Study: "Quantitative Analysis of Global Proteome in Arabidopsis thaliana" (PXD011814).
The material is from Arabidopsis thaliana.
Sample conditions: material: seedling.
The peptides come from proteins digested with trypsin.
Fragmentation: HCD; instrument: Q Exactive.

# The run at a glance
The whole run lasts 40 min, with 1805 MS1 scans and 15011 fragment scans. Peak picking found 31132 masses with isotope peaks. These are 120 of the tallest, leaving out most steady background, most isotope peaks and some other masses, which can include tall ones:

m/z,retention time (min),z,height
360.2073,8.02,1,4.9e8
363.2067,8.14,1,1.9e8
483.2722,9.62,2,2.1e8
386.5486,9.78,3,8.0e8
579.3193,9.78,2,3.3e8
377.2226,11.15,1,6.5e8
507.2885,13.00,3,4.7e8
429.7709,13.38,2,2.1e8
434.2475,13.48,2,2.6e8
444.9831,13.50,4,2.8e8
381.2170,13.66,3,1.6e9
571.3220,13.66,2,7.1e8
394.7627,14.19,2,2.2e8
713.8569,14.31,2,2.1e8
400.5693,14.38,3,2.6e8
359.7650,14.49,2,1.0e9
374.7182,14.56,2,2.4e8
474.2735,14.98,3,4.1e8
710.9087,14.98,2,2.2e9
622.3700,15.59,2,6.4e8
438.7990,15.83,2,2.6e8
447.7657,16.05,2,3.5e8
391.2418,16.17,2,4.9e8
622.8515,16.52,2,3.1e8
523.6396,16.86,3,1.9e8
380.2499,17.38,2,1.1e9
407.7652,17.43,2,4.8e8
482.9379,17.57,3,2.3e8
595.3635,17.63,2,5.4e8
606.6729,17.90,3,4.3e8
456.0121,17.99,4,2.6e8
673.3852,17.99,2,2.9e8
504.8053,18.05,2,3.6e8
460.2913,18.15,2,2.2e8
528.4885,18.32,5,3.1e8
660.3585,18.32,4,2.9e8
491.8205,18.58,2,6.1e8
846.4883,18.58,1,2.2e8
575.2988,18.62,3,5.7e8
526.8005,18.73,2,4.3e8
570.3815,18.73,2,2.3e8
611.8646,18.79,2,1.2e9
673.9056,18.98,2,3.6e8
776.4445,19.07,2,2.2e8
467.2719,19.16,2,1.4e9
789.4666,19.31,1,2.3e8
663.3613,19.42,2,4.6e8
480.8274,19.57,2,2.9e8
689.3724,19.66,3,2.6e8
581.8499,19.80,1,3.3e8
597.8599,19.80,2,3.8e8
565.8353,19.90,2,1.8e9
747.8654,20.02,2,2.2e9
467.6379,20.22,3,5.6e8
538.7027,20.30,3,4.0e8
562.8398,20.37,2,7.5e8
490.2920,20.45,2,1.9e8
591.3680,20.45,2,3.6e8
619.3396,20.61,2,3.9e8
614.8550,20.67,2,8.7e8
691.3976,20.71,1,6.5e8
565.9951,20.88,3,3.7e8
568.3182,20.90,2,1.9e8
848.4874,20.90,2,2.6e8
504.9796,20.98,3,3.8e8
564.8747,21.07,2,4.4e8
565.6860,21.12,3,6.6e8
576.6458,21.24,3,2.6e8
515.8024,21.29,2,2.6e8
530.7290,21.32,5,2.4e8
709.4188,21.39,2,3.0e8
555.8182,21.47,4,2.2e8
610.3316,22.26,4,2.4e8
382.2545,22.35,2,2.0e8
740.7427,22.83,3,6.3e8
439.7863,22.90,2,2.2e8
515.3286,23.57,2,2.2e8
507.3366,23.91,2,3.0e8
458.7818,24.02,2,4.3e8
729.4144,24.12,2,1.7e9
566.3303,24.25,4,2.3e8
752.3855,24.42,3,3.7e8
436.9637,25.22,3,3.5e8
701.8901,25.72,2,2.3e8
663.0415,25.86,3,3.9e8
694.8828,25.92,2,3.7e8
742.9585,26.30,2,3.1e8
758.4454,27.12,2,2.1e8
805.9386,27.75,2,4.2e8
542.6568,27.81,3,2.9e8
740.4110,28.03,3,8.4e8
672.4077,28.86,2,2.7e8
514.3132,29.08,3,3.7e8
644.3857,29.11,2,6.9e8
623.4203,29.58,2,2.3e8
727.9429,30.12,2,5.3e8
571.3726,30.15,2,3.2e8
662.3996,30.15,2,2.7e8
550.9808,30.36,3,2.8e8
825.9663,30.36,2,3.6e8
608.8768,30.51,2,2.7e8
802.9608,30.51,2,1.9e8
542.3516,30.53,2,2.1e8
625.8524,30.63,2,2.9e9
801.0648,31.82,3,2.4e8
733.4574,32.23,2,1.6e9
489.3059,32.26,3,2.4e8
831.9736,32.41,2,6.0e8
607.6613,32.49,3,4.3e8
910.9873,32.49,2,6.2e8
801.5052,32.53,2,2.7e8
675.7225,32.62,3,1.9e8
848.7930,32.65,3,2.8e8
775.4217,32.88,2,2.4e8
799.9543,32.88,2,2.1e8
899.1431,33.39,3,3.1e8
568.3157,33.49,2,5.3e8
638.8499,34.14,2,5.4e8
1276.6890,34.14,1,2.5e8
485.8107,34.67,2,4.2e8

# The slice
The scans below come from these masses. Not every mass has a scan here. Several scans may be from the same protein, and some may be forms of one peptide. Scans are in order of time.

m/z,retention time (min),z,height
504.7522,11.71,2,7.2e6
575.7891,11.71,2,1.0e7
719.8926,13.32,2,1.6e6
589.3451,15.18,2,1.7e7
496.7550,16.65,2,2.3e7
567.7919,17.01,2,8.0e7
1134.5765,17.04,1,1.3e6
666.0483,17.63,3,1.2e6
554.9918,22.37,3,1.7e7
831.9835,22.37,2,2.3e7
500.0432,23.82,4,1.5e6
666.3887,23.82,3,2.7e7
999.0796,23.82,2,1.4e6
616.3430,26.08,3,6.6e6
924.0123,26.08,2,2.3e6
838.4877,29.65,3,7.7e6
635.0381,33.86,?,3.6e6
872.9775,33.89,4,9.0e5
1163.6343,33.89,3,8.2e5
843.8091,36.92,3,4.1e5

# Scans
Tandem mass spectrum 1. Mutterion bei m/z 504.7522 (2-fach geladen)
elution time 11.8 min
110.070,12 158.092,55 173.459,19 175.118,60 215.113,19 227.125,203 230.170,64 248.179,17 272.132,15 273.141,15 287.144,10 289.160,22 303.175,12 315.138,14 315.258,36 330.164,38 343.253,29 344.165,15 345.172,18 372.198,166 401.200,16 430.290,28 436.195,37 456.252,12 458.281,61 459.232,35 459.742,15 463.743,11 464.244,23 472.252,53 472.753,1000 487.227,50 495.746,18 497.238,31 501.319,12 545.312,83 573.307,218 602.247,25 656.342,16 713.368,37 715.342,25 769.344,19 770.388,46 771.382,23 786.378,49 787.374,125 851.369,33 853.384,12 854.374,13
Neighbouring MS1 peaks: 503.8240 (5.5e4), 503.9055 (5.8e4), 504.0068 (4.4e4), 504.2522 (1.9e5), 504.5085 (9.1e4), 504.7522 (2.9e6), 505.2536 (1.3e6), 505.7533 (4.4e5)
Labelled peaks:
* 158.092 = y1-NH3
* 175.118 = y1
* 215.113 = y2-NH3
* 230.170 = tag ion
* 272.132 = y3-NH3
* 289.160 = y3
* 315.258 = a1
* 343.253 = b1
* 372.198 = y4-CH4SO
* 430.290 = a2
* 436.195 = y4
* 458.281 = b2
* 472.753 = p-CH4SO²⁺
* 487.227 = y5-CH4SO
* 495.746 = p-H2O²⁺
* 545.312 = a3
* 573.307 = b3
* 602.247 = y6-CH4SO
* 656.342 = b4-CH4SO
* 713.368 = b5-CH4SO
* 770.388 = b6-CH4SO
Putative peptide: (+229.16)-IDDM(+15.99)GGR
Match confidence: firm

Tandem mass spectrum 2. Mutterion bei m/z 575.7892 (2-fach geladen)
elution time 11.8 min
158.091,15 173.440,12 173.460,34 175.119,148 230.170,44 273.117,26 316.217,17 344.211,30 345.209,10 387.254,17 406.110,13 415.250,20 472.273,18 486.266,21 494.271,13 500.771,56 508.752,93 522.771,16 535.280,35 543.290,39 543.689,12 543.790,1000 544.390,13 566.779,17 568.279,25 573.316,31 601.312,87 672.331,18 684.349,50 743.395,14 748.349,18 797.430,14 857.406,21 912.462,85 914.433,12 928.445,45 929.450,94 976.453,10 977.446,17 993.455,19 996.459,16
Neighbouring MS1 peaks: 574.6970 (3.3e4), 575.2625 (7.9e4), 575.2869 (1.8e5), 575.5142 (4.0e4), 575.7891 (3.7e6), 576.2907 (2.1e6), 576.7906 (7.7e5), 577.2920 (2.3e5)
Labelled peaks:
* 158.091 = y1-NH3
* 175.119 = y1
* 230.170 = tag ion
* 273.117 = y2-NH3
* 316.217 = a1
* 344.211 = b1
* 387.254 = a2
* 415.250 = b2
* 472.273 = b3
* 486.266 = y4-CH4SO
* 543.790 = p-CH4SO²⁺
* 566.779 = p-H2O²⁺
* 573.316 = a4
* 601.312 = b4
* 672.331 = y6-CH4SO
* 684.349 = b5-CH4SO
* 748.349 = b5
* 797.430 = b6-CH4SO
* 912.462 = b7-CH4SO
* 976.453 = b7
Putative peptide: (+229.16)-NAGEM(+15.99)LDR
Match confidence: firm

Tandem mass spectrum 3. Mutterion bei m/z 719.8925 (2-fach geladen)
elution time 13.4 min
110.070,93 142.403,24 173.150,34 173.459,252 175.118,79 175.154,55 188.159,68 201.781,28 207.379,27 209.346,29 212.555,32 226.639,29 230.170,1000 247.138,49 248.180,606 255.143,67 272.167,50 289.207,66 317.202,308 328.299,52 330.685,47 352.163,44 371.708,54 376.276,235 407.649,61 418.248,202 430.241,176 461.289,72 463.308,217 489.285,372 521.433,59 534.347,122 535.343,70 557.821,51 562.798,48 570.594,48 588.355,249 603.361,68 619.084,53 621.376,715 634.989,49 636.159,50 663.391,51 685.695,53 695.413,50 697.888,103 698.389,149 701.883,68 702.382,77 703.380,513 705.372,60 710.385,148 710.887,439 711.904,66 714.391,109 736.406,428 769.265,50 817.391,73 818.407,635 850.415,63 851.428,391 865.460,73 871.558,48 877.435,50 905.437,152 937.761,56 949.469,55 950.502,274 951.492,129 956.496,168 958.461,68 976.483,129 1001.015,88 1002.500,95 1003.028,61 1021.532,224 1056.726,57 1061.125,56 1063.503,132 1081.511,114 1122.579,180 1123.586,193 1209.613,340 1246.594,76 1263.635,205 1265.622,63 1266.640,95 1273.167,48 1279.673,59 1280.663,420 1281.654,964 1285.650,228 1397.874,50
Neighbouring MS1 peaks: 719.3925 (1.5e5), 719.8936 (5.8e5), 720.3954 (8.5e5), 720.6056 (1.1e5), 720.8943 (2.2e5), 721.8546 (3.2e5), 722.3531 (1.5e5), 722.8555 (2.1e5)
Labelled peaks:
* 230.170 = tag ion
* 289.207 = a1
* 317.202 = b1
* 376.276 = y1
* 418.248 = b2
* 461.289 = a3
* 463.308 = y2
* 489.285 = b3
* 534.347 = y3
* 588.355 = b4
* 603.361 = y4-H2O
* 621.376 = y4
* 703.380 = b5
* 710.887 = p-H2O²⁺
* 736.406 = y5
* 818.407 = b6
* 851.428 = y6
* 905.437 = b7
* 950.502 = y7
* 958.461 = b8-H2O
* 976.483 = b8
* 1021.532 = y8
* 1063.503 = b9
* 1122.579 = y9
* 1123.586 = y9 isotope
Putative peptide: (+229.16)-STAVDDSASK(+229.16)
Match confidence: firm

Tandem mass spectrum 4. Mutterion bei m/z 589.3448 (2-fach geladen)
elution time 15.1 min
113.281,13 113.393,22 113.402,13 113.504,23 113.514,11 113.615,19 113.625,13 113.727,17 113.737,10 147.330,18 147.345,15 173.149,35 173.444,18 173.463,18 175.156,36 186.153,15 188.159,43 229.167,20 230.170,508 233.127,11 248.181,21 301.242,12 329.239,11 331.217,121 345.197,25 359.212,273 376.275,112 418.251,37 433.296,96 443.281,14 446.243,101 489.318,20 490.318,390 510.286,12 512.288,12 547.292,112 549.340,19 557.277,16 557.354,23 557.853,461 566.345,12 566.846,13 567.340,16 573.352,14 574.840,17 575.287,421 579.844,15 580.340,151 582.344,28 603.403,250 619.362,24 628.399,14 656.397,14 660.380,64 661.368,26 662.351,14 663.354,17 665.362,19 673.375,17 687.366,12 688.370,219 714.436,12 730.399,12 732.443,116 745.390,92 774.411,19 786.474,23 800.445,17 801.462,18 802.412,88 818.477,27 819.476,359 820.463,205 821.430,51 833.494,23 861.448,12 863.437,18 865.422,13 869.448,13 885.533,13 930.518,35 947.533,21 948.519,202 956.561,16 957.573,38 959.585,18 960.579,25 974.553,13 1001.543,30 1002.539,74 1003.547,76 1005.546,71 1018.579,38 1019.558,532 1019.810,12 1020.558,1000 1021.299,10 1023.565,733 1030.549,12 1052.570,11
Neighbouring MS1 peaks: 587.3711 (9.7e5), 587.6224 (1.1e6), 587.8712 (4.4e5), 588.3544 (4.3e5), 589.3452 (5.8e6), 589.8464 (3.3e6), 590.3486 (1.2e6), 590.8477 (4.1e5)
Labelled peaks:
* 230.170 = tag ion
* 331.217 = a1
* 359.212 = b1
* 376.275 = y1
* 418.251 = a2
* 433.296 = y2
* 446.243 = b2
* 490.318 = y3
* 547.292 = a3
* 557.277 = b3-H2O
* 575.287 = b3
* 580.340 = p-H2O²⁺
* 603.403 = y4
* 660.380 = a4
* 688.370 = b4
* 714.436 = y5-H2O
* 732.443 = y5
* 745.390 = b5
* 801.462 = y6-H2O
* 802.412 = b6
* 819.476 = y6
Putative peptide: (+229.16)-ESEIGGK(+229.16)
Match confidence: fair
Other contenders: (+229.16)-ESELGGK(+229.16) [speculative]

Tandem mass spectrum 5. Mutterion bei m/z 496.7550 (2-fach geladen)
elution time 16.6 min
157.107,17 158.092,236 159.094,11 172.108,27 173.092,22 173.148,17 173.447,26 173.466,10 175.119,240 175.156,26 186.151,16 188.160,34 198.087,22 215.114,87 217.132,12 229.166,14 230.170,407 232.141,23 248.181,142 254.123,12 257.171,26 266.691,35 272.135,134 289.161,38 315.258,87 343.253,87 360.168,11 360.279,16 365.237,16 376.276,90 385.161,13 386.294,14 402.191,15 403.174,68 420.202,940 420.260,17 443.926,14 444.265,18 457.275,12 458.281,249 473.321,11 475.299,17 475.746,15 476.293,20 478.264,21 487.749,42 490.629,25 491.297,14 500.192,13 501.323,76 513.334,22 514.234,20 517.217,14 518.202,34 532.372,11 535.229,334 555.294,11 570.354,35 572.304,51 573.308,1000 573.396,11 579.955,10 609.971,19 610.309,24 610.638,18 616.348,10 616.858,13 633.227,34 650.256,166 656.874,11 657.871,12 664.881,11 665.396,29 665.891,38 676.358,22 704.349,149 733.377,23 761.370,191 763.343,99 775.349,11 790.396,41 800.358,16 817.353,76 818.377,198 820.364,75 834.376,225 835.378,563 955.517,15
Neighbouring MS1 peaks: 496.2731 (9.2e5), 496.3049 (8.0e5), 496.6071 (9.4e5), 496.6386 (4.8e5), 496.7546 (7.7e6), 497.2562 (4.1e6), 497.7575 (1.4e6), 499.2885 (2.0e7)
Compared with scan 1, the neutral mass is about 15.99 Da lighter. The peaks in common include scan 1's b1, b2, b3, y1 and y3. Moved by the same mass: that scan's y4 to 420.202.
Labelled peaks:
* 157.107 = y1-H2O
* 158.092 = y1-NH3
* 159.094 = y1-NH3 isotope
* 175.119 = y1
* 215.114 = y2-NH3
* 230.170 = tag ion
* 232.141 = y2
* 272.135 = y3-NH3
* 289.161 = y3
* 315.258 = a1
* 343.253 = b1
* 402.191 = y4-H2O
* 403.174 = y4-NH3
* 420.202 = y4
* 458.281 = b2
* 487.749 = p-H2O²⁺
* 517.217 = y5-H2O
* 518.202 = y5-NH3
* 535.229 = y5
* 555.294 = b3-H2O
* 573.308 = b3
* 633.227 = y6-NH3
* 650.256 = y6
* 676.358 = a4
* 704.349 = b4
* 733.377 = a5
* 761.370 = b5
Putative peptide: (+229.16)-IDDMGGR
Match confidence: firm

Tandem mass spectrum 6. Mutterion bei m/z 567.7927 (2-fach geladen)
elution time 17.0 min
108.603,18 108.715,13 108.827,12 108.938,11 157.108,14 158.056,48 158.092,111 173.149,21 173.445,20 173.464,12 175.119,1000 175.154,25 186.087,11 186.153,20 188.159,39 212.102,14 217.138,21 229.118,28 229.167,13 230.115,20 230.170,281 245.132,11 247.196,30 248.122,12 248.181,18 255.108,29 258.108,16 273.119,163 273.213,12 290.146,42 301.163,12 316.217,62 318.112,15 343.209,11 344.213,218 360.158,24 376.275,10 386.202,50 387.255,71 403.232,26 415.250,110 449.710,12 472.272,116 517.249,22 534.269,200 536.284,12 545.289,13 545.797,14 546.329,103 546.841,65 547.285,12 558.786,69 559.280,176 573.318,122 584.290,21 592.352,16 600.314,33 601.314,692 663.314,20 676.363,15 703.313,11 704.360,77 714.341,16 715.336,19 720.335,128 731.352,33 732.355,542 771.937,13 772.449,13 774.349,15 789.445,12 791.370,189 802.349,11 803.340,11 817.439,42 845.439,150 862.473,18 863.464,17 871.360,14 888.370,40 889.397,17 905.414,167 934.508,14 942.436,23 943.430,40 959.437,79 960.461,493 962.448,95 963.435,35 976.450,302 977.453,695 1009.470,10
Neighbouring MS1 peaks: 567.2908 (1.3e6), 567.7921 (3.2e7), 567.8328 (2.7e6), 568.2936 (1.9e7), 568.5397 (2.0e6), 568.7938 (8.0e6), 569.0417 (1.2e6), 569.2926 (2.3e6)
Against scan 2, this peptide measures about 15.99 Da lighter. Shared peaks include scan 2's b1, b2, b3, b4 and y1. Shifted by that mass: scan 2's b5 to 732.355, b7 to 960.461.
Labelled peaks:
* 157.108 = y1-H2O
* 158.092 = y1-NH3
* 175.119 = y1
* 217.138 = int ML-CO
* 229.118 = int LD
* 230.170 = tag ion
* 245.132 = int ML
* 258.108 = int AGE
* 273.119 = y2-NH3
* 290.146 = y2
* 316.217 = a1
* 318.112 = int GEM
* 344.213 = b1
* 360.158 = int MLD
* 386.202 = y3-NH3
* 387.255 = a2
* 403.232 = y3
* 415.250 = b2
* 472.272 = b3
* 517.249 = y4-NH3
* 534.269 = y4
* 558.786 = p-H2O²⁺
* 559.280 = p-NH3²⁺
* 573.318 = a4
* 584.290 = b4-NH3
* 601.314 = b4
* 663.314 = y5
* 703.313 = y6-NH3
* 704.360 = a5
* 714.341 = b5-H2O
* 720.335 = y6
* 732.355 = b5
* 774.349 = y7-NH3
* 791.370 = y7
* 817.439 = a6
* 845.439 = b6
* 943.430 = b7-NH3
* 960.461 = b7
Putative peptide: (+229.16)-NAGEMLDR
Match confidence: firm

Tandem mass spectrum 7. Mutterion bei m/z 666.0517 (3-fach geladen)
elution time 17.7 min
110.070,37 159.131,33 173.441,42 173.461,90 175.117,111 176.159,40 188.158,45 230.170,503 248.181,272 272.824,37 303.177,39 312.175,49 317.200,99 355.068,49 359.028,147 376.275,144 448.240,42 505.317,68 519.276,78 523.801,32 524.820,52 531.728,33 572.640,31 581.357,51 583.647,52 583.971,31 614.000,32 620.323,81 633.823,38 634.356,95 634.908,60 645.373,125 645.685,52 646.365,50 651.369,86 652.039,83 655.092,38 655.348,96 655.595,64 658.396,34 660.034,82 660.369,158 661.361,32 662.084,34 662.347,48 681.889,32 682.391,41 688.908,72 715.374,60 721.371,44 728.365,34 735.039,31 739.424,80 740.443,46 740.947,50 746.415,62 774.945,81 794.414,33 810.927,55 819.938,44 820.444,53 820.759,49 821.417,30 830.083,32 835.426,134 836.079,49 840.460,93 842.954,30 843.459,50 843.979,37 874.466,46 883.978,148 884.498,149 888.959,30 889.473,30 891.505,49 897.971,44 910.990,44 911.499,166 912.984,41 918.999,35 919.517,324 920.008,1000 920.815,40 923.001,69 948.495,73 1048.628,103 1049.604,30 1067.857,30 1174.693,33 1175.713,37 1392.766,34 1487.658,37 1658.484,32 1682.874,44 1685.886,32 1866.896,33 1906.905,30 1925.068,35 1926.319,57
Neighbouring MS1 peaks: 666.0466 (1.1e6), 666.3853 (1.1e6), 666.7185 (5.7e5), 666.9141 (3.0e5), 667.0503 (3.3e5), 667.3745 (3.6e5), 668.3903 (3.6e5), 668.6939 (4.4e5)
Labelled peaks:
* 230.170 = tag ion
* 317.200 = b1
* 376.275 = y1
* 448.240 = b2
* 505.317 = y2
* 519.276 = b3
* 524.820 = y5²⁺
* 581.357 = y6²⁺
* 620.323 = b4
* 634.356 = y3
* 660.034 = p-H2O³⁺
* 660.369 = p-NH3³⁺
* 681.889 = b9²⁺
* 682.391 = b9²⁺ isotope
* 688.908 = y8²⁺
* 721.371 = b5
* 739.424 = y9²⁺
* 746.415 = b10²⁺
* 774.945 = y10²⁺
* 810.927 = b11²⁺
* 835.426 = b6
* 840.460 = y11²⁺
* 948.495 = b7
* 1048.628 = y5
Putative peptide: (+229.16)-SMATTNIGK(+229.16)EEK(+229.16)
Match confidence: firm

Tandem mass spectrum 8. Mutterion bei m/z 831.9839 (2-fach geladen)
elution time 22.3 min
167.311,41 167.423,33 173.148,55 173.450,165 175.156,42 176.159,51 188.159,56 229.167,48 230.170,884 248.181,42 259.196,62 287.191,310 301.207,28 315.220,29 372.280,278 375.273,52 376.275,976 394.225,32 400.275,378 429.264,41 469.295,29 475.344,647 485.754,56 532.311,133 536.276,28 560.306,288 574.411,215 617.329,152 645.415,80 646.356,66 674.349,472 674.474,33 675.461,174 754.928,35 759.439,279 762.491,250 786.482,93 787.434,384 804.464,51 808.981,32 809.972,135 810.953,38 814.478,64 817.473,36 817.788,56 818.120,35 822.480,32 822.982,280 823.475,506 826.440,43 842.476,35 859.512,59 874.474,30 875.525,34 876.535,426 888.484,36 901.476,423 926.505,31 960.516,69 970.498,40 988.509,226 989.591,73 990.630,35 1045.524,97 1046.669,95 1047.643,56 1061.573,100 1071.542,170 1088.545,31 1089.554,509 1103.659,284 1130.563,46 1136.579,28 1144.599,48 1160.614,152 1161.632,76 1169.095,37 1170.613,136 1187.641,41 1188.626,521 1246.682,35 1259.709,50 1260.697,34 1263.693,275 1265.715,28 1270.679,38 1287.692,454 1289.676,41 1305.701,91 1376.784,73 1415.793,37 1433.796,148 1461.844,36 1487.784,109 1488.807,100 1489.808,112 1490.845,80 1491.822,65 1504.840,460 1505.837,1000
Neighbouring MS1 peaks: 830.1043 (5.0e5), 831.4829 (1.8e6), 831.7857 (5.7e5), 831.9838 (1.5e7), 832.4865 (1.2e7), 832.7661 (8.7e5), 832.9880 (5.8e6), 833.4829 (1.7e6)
Labelled peaks:
* 230.170 = tag ion
* 259.196 = a1
* 287.191 = b1
* 372.280 = a2
* 376.275 = y1
* 400.275 = b2
* 475.344 = y2
* 532.311 = a3
* 560.306 = b3
* 574.411 = y3
* 617.329 = b4
* 646.356 = a5
* 674.349 = b5
* 675.461 = y4
* 759.439 = a6
* 762.491 = y5
* 787.434 = b6
* 822.982 = p-H2O²⁺
* 823.475 = p-NH3²⁺
* 859.512 = y6-NH3
* 876.535 = y6
* 901.476 = b7
* 960.516 = a8
* 970.498 = b8-H2O
* 988.509 = b8
* 1071.542 = b9-H2O
* 1089.554 = b9
* 1103.659 = y9
* 1170.613 = b10-H2O
* 1188.626 = b10
* 1263.693 = y10
* 1287.692 = b11
* 1376.784 = y11
Putative peptide: (+229.16)-GLC(+57.02)GGINSTVVK(+229.16)
Match confidence: firm

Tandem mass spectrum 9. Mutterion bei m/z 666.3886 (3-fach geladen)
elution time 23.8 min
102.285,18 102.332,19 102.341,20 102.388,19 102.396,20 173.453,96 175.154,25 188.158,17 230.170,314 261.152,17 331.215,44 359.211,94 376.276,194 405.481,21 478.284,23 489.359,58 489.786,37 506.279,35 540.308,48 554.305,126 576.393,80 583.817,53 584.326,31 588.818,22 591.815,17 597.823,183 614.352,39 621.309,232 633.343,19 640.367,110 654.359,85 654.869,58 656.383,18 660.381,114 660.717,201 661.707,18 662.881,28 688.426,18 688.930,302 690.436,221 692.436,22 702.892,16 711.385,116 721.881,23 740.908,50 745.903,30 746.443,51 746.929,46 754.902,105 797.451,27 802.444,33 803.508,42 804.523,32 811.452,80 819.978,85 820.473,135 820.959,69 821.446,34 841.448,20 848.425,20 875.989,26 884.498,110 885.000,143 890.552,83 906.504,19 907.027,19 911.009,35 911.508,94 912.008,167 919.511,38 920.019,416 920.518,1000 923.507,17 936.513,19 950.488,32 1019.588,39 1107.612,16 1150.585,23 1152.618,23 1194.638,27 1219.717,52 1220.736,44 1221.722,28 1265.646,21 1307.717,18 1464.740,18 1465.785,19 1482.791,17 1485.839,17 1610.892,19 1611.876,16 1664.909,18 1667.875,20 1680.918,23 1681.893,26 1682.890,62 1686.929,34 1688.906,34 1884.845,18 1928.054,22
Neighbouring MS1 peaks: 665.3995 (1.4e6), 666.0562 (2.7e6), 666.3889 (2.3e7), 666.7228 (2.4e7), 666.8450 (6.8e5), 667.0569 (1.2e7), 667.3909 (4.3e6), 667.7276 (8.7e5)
Labelled peaks:
* 230.170 = tag ion
* 331.215 = a1
* 359.211 = b1
* 376.276 = y1
* 478.284 = a2
* 489.359 = y2
* 489.786 = b4²⁺
* 506.279 = b2
* 554.305 = b5²⁺
* 576.393 = y3
* 588.818 = b6-H2O²⁺
* 597.823 = b6²⁺
* 621.309 = b3
* 654.359 = b7²⁺
* 660.381 = p-H2O³⁺
* 660.717 = p-NH3³⁺
* 688.930 = y8²⁺
* 690.436 = y4
* 711.385 = b8²⁺
* 745.903 = b9-H2O²⁺
* 746.443 = y9²⁺
* 754.902 = b9²⁺
* 802.444 = b10-H2O²⁺
* 803.508 = y5
* 811.452 = b10²⁺
* 819.978 = y10²⁺
* 820.473 = y10²⁺ isotope
* 890.552 = y6
* 1019.588 = y7
* 1107.612 = b5
* 1194.638 = b6
* 1307.717 = b7
Putative peptide: (+229.16)-EFDK(+229.16)ESINSLK(+229.16)
Match confidence: firm

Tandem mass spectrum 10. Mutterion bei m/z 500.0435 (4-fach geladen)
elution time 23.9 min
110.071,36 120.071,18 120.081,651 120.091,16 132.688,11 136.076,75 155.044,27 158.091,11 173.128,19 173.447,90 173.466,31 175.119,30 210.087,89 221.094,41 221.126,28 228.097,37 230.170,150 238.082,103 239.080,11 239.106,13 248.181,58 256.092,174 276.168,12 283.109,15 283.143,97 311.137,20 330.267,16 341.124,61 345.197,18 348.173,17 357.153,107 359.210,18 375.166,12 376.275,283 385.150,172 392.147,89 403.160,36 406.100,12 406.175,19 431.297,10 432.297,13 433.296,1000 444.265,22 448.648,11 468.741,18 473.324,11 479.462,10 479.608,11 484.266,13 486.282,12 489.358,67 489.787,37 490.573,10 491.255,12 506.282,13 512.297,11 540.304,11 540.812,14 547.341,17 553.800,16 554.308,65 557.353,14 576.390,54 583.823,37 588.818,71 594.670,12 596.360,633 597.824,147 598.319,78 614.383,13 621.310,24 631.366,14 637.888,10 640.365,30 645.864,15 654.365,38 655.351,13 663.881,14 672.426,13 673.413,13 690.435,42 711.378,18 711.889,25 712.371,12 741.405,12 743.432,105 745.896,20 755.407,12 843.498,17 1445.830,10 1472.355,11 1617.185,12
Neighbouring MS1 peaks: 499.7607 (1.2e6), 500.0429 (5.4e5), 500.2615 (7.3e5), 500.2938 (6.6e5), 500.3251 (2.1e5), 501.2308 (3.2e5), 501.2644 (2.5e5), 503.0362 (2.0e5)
Same neutral mass as scan 9, in a different charge state and at about the same time. Shared peaks include scan 9's b4²⁺, b5²⁺, b6²⁺, b7²⁺, y1, y2, y3 and y4.
Labelled peaks:
* 120.081 = imm(F)
* 230.170 = tag ion
* 359.210 = b1
* 376.275 = y1
* 489.358 = y2
* 489.787 = b4²⁺
* 506.282 = b2
* 554.308 = b5²⁺
* 576.390 = y3
* 588.818 = b6-H2O²⁺
* 597.824 = b6²⁺
* 621.310 = b3
* 654.365 = b7²⁺
* 672.426 = y4-H2O
* 673.413 = y4-NH3
* 690.435 = y4
* 745.896 = b9-H2O²⁺
Putative peptide: (+229.16)-EFDK(+229.16)ESINSLK(+229.16)
Match confidence: firm

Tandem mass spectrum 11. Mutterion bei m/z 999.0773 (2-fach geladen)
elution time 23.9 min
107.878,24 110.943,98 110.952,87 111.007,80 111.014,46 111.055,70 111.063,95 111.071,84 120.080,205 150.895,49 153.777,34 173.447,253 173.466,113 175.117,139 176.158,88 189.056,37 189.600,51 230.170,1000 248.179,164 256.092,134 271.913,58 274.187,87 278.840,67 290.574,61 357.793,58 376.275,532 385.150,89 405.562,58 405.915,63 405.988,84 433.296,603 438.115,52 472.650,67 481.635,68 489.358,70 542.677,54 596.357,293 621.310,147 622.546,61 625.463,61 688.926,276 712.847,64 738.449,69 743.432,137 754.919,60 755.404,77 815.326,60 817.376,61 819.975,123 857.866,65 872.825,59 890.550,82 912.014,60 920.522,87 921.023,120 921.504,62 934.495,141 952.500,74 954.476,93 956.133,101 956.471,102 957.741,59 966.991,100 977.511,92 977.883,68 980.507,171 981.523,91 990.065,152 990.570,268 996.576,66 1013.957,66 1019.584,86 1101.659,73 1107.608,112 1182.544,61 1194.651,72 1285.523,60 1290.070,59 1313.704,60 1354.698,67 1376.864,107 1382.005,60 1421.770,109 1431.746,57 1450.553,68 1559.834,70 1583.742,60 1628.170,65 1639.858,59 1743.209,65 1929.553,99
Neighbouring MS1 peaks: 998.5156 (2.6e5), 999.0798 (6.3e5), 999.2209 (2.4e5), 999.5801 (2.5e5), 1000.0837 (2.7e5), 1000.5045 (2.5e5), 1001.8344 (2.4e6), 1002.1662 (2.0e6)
The same neutral mass as scan 9, at another charge and at about the same time. Shared peaks include that scan's b6, b9²⁺, y1, y2, y6, y7, y8²⁺ and y10²⁺.
Labelled peaks:
* 120.080 = imm(F)
* 230.170 = tag ion
* 376.275 = y1
* 489.358 = y2
* 621.310 = b3
* 688.926 = y8²⁺
* 754.919 = b9²⁺
* 819.975 = y10²⁺
* 890.550 = y6
* 990.065 = p-H2O²⁺
* 990.570 = p-NH3²⁺
* 1019.584 = y7
* 1107.608 = b5
* 1194.651 = b6
* 1376.864 = y8
* 1421.770 = b8
Putative peptide: (+229.16)-EFDK(+229.16)ESINSLK(+229.16)
Match confidence: firm

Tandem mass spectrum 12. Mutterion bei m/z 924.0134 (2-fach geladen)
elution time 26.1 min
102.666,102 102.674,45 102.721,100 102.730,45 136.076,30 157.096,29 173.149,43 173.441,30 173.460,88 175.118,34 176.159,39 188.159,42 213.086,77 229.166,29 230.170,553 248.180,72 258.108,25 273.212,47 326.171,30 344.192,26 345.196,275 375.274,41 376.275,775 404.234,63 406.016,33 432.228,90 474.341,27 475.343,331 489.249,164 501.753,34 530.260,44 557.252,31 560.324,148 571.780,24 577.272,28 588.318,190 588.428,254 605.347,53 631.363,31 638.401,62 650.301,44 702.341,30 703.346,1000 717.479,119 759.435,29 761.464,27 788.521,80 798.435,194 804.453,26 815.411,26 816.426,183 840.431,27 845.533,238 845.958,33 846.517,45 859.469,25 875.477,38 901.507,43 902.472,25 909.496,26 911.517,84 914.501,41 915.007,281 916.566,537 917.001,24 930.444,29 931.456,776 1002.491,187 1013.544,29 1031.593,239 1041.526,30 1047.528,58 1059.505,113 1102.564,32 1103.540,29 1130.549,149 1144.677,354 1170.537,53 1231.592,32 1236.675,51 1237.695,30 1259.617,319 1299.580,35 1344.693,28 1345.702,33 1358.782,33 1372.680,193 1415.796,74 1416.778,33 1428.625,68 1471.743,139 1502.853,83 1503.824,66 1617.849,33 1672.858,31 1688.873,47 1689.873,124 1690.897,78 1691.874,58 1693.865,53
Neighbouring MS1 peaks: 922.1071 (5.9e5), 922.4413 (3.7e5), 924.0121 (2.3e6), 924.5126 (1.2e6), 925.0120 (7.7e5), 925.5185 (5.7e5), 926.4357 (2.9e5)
Labelled peaks:
* 157.096 = int GV
* 230.170 = tag ion
* 258.108 = int GAE
* 345.196 = b1
* 376.275 = y1
* 404.234 = a2
* 432.228 = b2
* 475.343 = y2
* 489.249 = b3
* 560.324 = a4
* 588.318 = b4
* 588.428 = y3
* 703.346 = b5
* 717.479 = y4
* 816.426 = b6
* 845.533 = y6
* 915.007 = p-H2O²⁺
* 916.566 = y7
* 931.456 = b7
* 1002.491 = b8
* 1031.593 = y8
* 1059.505 = b9
* 1102.564 = a10
* 1130.549 = b10
* 1144.677 = y9
* 1358.782 = y11
* 1372.680 = b12
* 1415.796 = y12
* 1471.743 = b13
Putative peptide: (+229.16)-DSGVDIDAGAELVK(+229.16)
Match confidence: firm

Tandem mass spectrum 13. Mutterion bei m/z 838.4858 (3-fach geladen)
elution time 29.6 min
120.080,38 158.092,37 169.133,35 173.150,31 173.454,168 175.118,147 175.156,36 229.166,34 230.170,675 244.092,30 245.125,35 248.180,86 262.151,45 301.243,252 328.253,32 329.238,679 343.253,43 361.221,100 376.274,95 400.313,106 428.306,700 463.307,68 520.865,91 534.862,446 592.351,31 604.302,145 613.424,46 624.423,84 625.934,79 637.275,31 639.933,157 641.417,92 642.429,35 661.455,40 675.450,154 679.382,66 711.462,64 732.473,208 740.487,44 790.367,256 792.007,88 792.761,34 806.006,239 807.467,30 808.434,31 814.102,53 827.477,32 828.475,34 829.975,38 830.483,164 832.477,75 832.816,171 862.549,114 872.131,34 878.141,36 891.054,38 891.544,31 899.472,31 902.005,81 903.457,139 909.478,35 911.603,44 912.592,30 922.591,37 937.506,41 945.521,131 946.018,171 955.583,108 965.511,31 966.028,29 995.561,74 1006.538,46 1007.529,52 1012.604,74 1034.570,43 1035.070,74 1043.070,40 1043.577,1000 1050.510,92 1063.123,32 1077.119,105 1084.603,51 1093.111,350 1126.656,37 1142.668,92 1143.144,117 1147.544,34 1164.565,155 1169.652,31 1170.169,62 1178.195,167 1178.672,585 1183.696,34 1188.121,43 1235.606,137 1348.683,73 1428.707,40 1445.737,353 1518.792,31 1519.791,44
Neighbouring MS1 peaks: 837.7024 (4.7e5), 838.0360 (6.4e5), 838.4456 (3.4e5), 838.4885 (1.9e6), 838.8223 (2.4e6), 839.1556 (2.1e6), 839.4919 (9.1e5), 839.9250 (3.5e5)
Labelled peaks:
* 120.080 = imm(F)
* 158.092 = y1-NH3
* 175.118 = y1
* 230.170 = tag ion
* 244.092 = int EN
* 245.125 = y2-NH3
* 262.151 = y2
* 301.243 = a1
* 329.238 = b1
* 361.221 = y3
* 400.313 = a2
* 428.306 = b2
* 534.862 = b6²⁺
* 604.302 = y5
* 624.423 = b4
* 639.933 = b8²⁺
* 641.417 = int PVSK(+229.16)
* 675.450 = b9²⁺
* 711.462 = b5
* 732.473 = b10²⁺
* 790.367 = y7
* 806.006 = b11²⁺
* 832.477 = p-H2O³⁺
* 832.816 = p-NH3³⁺
* 862.549 = b12²⁺
* 891.054 = b13²⁺
* 902.005 = y14²⁺
* 903.457 = y8
* 945.521 = y15²⁺
* 946.018 = y15²⁺ isotope
* 955.583 = b14²⁺
* 1012.604 = b15²⁺
* 1034.570 = y17-H2O²⁺
* 1035.070 = y17-NH3²⁺
* 1043.577 = y17²⁺
* 1050.510 = y9
* 1077.119 = b16²⁺
* 1084.603 = y18-NH3²⁺
* 1093.111 = y18²⁺
* 1126.656 = b17²⁺
* 1147.544 = y10-NH3
* 1164.565 = y10
* 1170.169 = b18²⁺
* 1235.606 = y11
* 1348.683 = y12
* 1428.707 = y13-NH3
* 1445.737 = y13
Putative peptide: (+229.16)-VVPVSK(+229.16)PLANFIGENEVSR
Match confidence: firm

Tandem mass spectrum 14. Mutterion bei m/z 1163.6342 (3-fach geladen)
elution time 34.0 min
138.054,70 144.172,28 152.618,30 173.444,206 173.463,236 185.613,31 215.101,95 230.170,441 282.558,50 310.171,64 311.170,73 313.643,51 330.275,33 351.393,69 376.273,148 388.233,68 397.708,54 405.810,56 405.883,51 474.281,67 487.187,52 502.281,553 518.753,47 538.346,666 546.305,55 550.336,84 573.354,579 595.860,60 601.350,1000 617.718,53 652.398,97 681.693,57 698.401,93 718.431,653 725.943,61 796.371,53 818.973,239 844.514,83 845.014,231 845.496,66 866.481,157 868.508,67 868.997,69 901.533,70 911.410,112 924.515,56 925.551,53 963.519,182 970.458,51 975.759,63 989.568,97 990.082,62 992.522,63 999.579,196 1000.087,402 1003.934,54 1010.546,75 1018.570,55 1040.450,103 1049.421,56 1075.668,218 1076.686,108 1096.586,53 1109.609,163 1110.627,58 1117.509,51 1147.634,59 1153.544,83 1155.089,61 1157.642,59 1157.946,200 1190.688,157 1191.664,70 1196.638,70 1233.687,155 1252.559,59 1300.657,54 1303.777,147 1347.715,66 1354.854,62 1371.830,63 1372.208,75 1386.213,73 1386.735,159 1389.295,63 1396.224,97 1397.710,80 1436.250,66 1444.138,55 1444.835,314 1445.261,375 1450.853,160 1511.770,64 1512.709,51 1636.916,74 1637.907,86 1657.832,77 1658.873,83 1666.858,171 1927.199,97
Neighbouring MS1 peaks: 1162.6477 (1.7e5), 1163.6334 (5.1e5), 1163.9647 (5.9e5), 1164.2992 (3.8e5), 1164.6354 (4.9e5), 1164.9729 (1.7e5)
Labelled peaks:
* 230.170 = tag ion
* 311.170 = int NVP
* 376.273 = y1
* 388.233 = b2
* 474.281 = a3
* 502.281 = b3
* 538.346 = y6²⁺
* 546.305 = int LVWF
* 550.336 = y3
* 573.354 = a4
* 595.860 = y7²⁺
* 601.350 = b4
* 652.398 = y8²⁺
* 698.401 = b5
* 718.431 = y5
* 725.943 = y9²⁺
* 818.973 = y10²⁺
* 866.481 = b7
* 868.508 = y11²⁺
* 989.568 = y13²⁺
* 992.522 = b9-H2O
* 1010.546 = b9
* 1075.668 = y6
* 1109.609 = b10
* 1157.642 = p-H2O³⁺
* 1157.946 = p-NH3³⁺
* 1190.688 = y7
* 1196.638 = b11
* 1303.777 = y8
* 1347.715 = y21²⁺
* 1386.213 = b22²⁺
* 1396.224 = y22²⁺
* 1436.250 = y23-NH3²⁺
* 1450.853 = y9
* 1511.770 = b14
* 1636.916 = y10
* 1637.907 = y10 isotope
Putative peptide: (+229.16)-TGNVPPAGSVSAEDELVWFLDK(+229.16)PASSK(+229.16)
Match confidence: firm

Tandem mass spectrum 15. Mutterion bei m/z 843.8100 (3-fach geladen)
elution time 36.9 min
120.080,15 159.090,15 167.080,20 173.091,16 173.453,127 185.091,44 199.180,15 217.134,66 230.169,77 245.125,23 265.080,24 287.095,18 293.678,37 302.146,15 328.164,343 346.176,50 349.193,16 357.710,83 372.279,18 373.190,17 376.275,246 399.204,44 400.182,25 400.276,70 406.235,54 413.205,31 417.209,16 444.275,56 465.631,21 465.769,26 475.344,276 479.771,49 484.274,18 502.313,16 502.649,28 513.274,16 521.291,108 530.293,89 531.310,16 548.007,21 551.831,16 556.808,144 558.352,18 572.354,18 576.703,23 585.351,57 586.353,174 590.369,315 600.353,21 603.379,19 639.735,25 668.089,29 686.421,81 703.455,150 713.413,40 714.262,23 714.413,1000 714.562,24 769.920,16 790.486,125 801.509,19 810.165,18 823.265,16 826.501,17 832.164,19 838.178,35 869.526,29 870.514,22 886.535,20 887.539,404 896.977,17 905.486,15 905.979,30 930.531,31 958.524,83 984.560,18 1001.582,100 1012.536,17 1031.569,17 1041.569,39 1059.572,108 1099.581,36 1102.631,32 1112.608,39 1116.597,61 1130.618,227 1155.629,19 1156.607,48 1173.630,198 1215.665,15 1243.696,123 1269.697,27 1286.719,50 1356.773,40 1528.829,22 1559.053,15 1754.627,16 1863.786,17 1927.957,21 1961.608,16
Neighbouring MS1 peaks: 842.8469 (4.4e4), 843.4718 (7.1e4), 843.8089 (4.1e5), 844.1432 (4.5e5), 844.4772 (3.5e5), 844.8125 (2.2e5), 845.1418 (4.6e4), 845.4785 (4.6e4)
Labelled peaks:
* 120.080 = imm(F)
* 159.090 = imm(W)
* 167.080 = int PS-H2O
* 173.091 = int TA
* 185.091 = int PS
* 230.169 = tag ion
* 328.164 = int PFT-H2O
* 346.176 = int PFT
* 372.279 = a2
* 376.275 = y1
* 400.182 = int LGDN
* 400.276 = b2
* 413.205 = int PSID
* 444.275 = y6²⁺
* 475.344 = y2
* 530.293 = int PFTAL
* 572.354 = y3-H2O
* 586.353 = b3
* 590.369 = y3
* 686.421 = y4-NH3
* 703.455 = y4
* 714.413 = b4
* 790.486 = y5
* 869.526 = y6-H2O
* 870.514 = y6-NH3
* 887.539 = y6
* 958.524 = b6
* 984.560 = y7-NH3
* 1001.582 = y7
* 1041.569 = b7-H2O
* 1059.572 = b7
* 1099.581 = y8-NH3
* 1102.631 = a8
* 1112.608 = b8-H2O
* 1116.597 = y8
* 1130.618 = b8
* 1155.629 = y9-H2O
* 1156.607 = y9-NH3
* 1173.630 = y9
* 1243.696 = b9
* 1269.697 = y10-NH3
* 1286.719 = y10
* 1356.773 = b10
* 1528.829 = b12
Putative peptide: (+229.16)-GLWQPFTALLGDNPSIDVK(+229.16)
Match confidence: firm

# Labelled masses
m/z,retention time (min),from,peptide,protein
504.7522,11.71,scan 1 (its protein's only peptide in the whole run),(+229.16)-IDDM(+15.99)GGR,HSBP (rests on one peptide)
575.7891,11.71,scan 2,(+229.16)-NAGEM(+15.99)LDR,ATPC
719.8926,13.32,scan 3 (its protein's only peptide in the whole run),(+229.16)-STAVDDSASK(+229.16),hypothetical protein (A0A178UH81) (rests on one peptide)
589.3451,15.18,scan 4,(+229.16)-ESEIGGK(+229.16) (I or L uncertain),ATPC (or a close relative)
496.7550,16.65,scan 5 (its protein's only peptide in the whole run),(+229.16)-IDDMGGR,HSBP (rests on one peptide)
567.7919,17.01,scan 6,(+229.16)-NAGEMLDR,ATPC
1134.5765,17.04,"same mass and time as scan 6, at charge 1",(+229.16)-NAGEMLDR,ATPC
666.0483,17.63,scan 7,(+229.16)-SMATTNIGK(+229.16)EEK(+229.16),PGL3
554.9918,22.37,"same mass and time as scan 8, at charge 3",(+229.16)-GLC(+57.02)GGINSTVVK(+229.16),ATPC
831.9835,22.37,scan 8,(+229.16)-GLC(+57.02)GGINSTVVK(+229.16),ATPC
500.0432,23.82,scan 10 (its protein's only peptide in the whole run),(+229.16)-EFDK(+229.16)ESINSLK(+229.16),At4g39280 (rests on one peptide)
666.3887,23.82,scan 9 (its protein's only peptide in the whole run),(+229.16)-EFDK(+229.16)ESINSLK(+229.16),At4g39280 (rests on one peptide)
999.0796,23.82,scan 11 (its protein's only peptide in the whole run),(+229.16)-EFDK(+229.16)ESINSLK(+229.16),At4g39280 (rests on one peptide)
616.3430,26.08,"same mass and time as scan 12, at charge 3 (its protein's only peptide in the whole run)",(+229.16)-DSGVDIDAGAELVK(+229.16),PUR5 (rests on one peptide)
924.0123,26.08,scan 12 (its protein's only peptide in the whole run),(+229.16)-DSGVDIDAGAELVK(+229.16),PUR5 (rests on one peptide)
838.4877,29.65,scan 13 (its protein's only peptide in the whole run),(+229.16)-VVPVSK(+229.16)PLANFIGENEVSR,hypothetical protein (A0A178VYP2) (rests on one peptide)
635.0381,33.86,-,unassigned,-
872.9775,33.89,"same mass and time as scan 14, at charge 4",(+229.16)-TGNVPPAGSVSAEDELVWFLDK(+229.16)PASSK(+229.16),PGL3
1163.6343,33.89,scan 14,(+229.16)-TGNVPPAGSVSAEDELVWFLDK(+229.16)PASSK(+229.16),PGL3
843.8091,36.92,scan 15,(+229.16)-GLWQPFTALLGDNPSIDVK(+229.16),ATPC

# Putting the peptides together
- Scans 2, 4, 6, 8 and 15: 4 peptides of ATP synthase subunit gamma, mitochondrial (ATPC, Q96250). These scans cover residues 85-103, 115-126, 225-231 and 287-294 of its 325 residues. 1 of the peptides could also come from a close relative.
- Scans 7 and 14: 2 peptides of 6-phosphogluconolactonase 3, chloroplastic (PGL3, Q84WW2). These scans cover residues 69-80 and 298-324 of its 325 residues.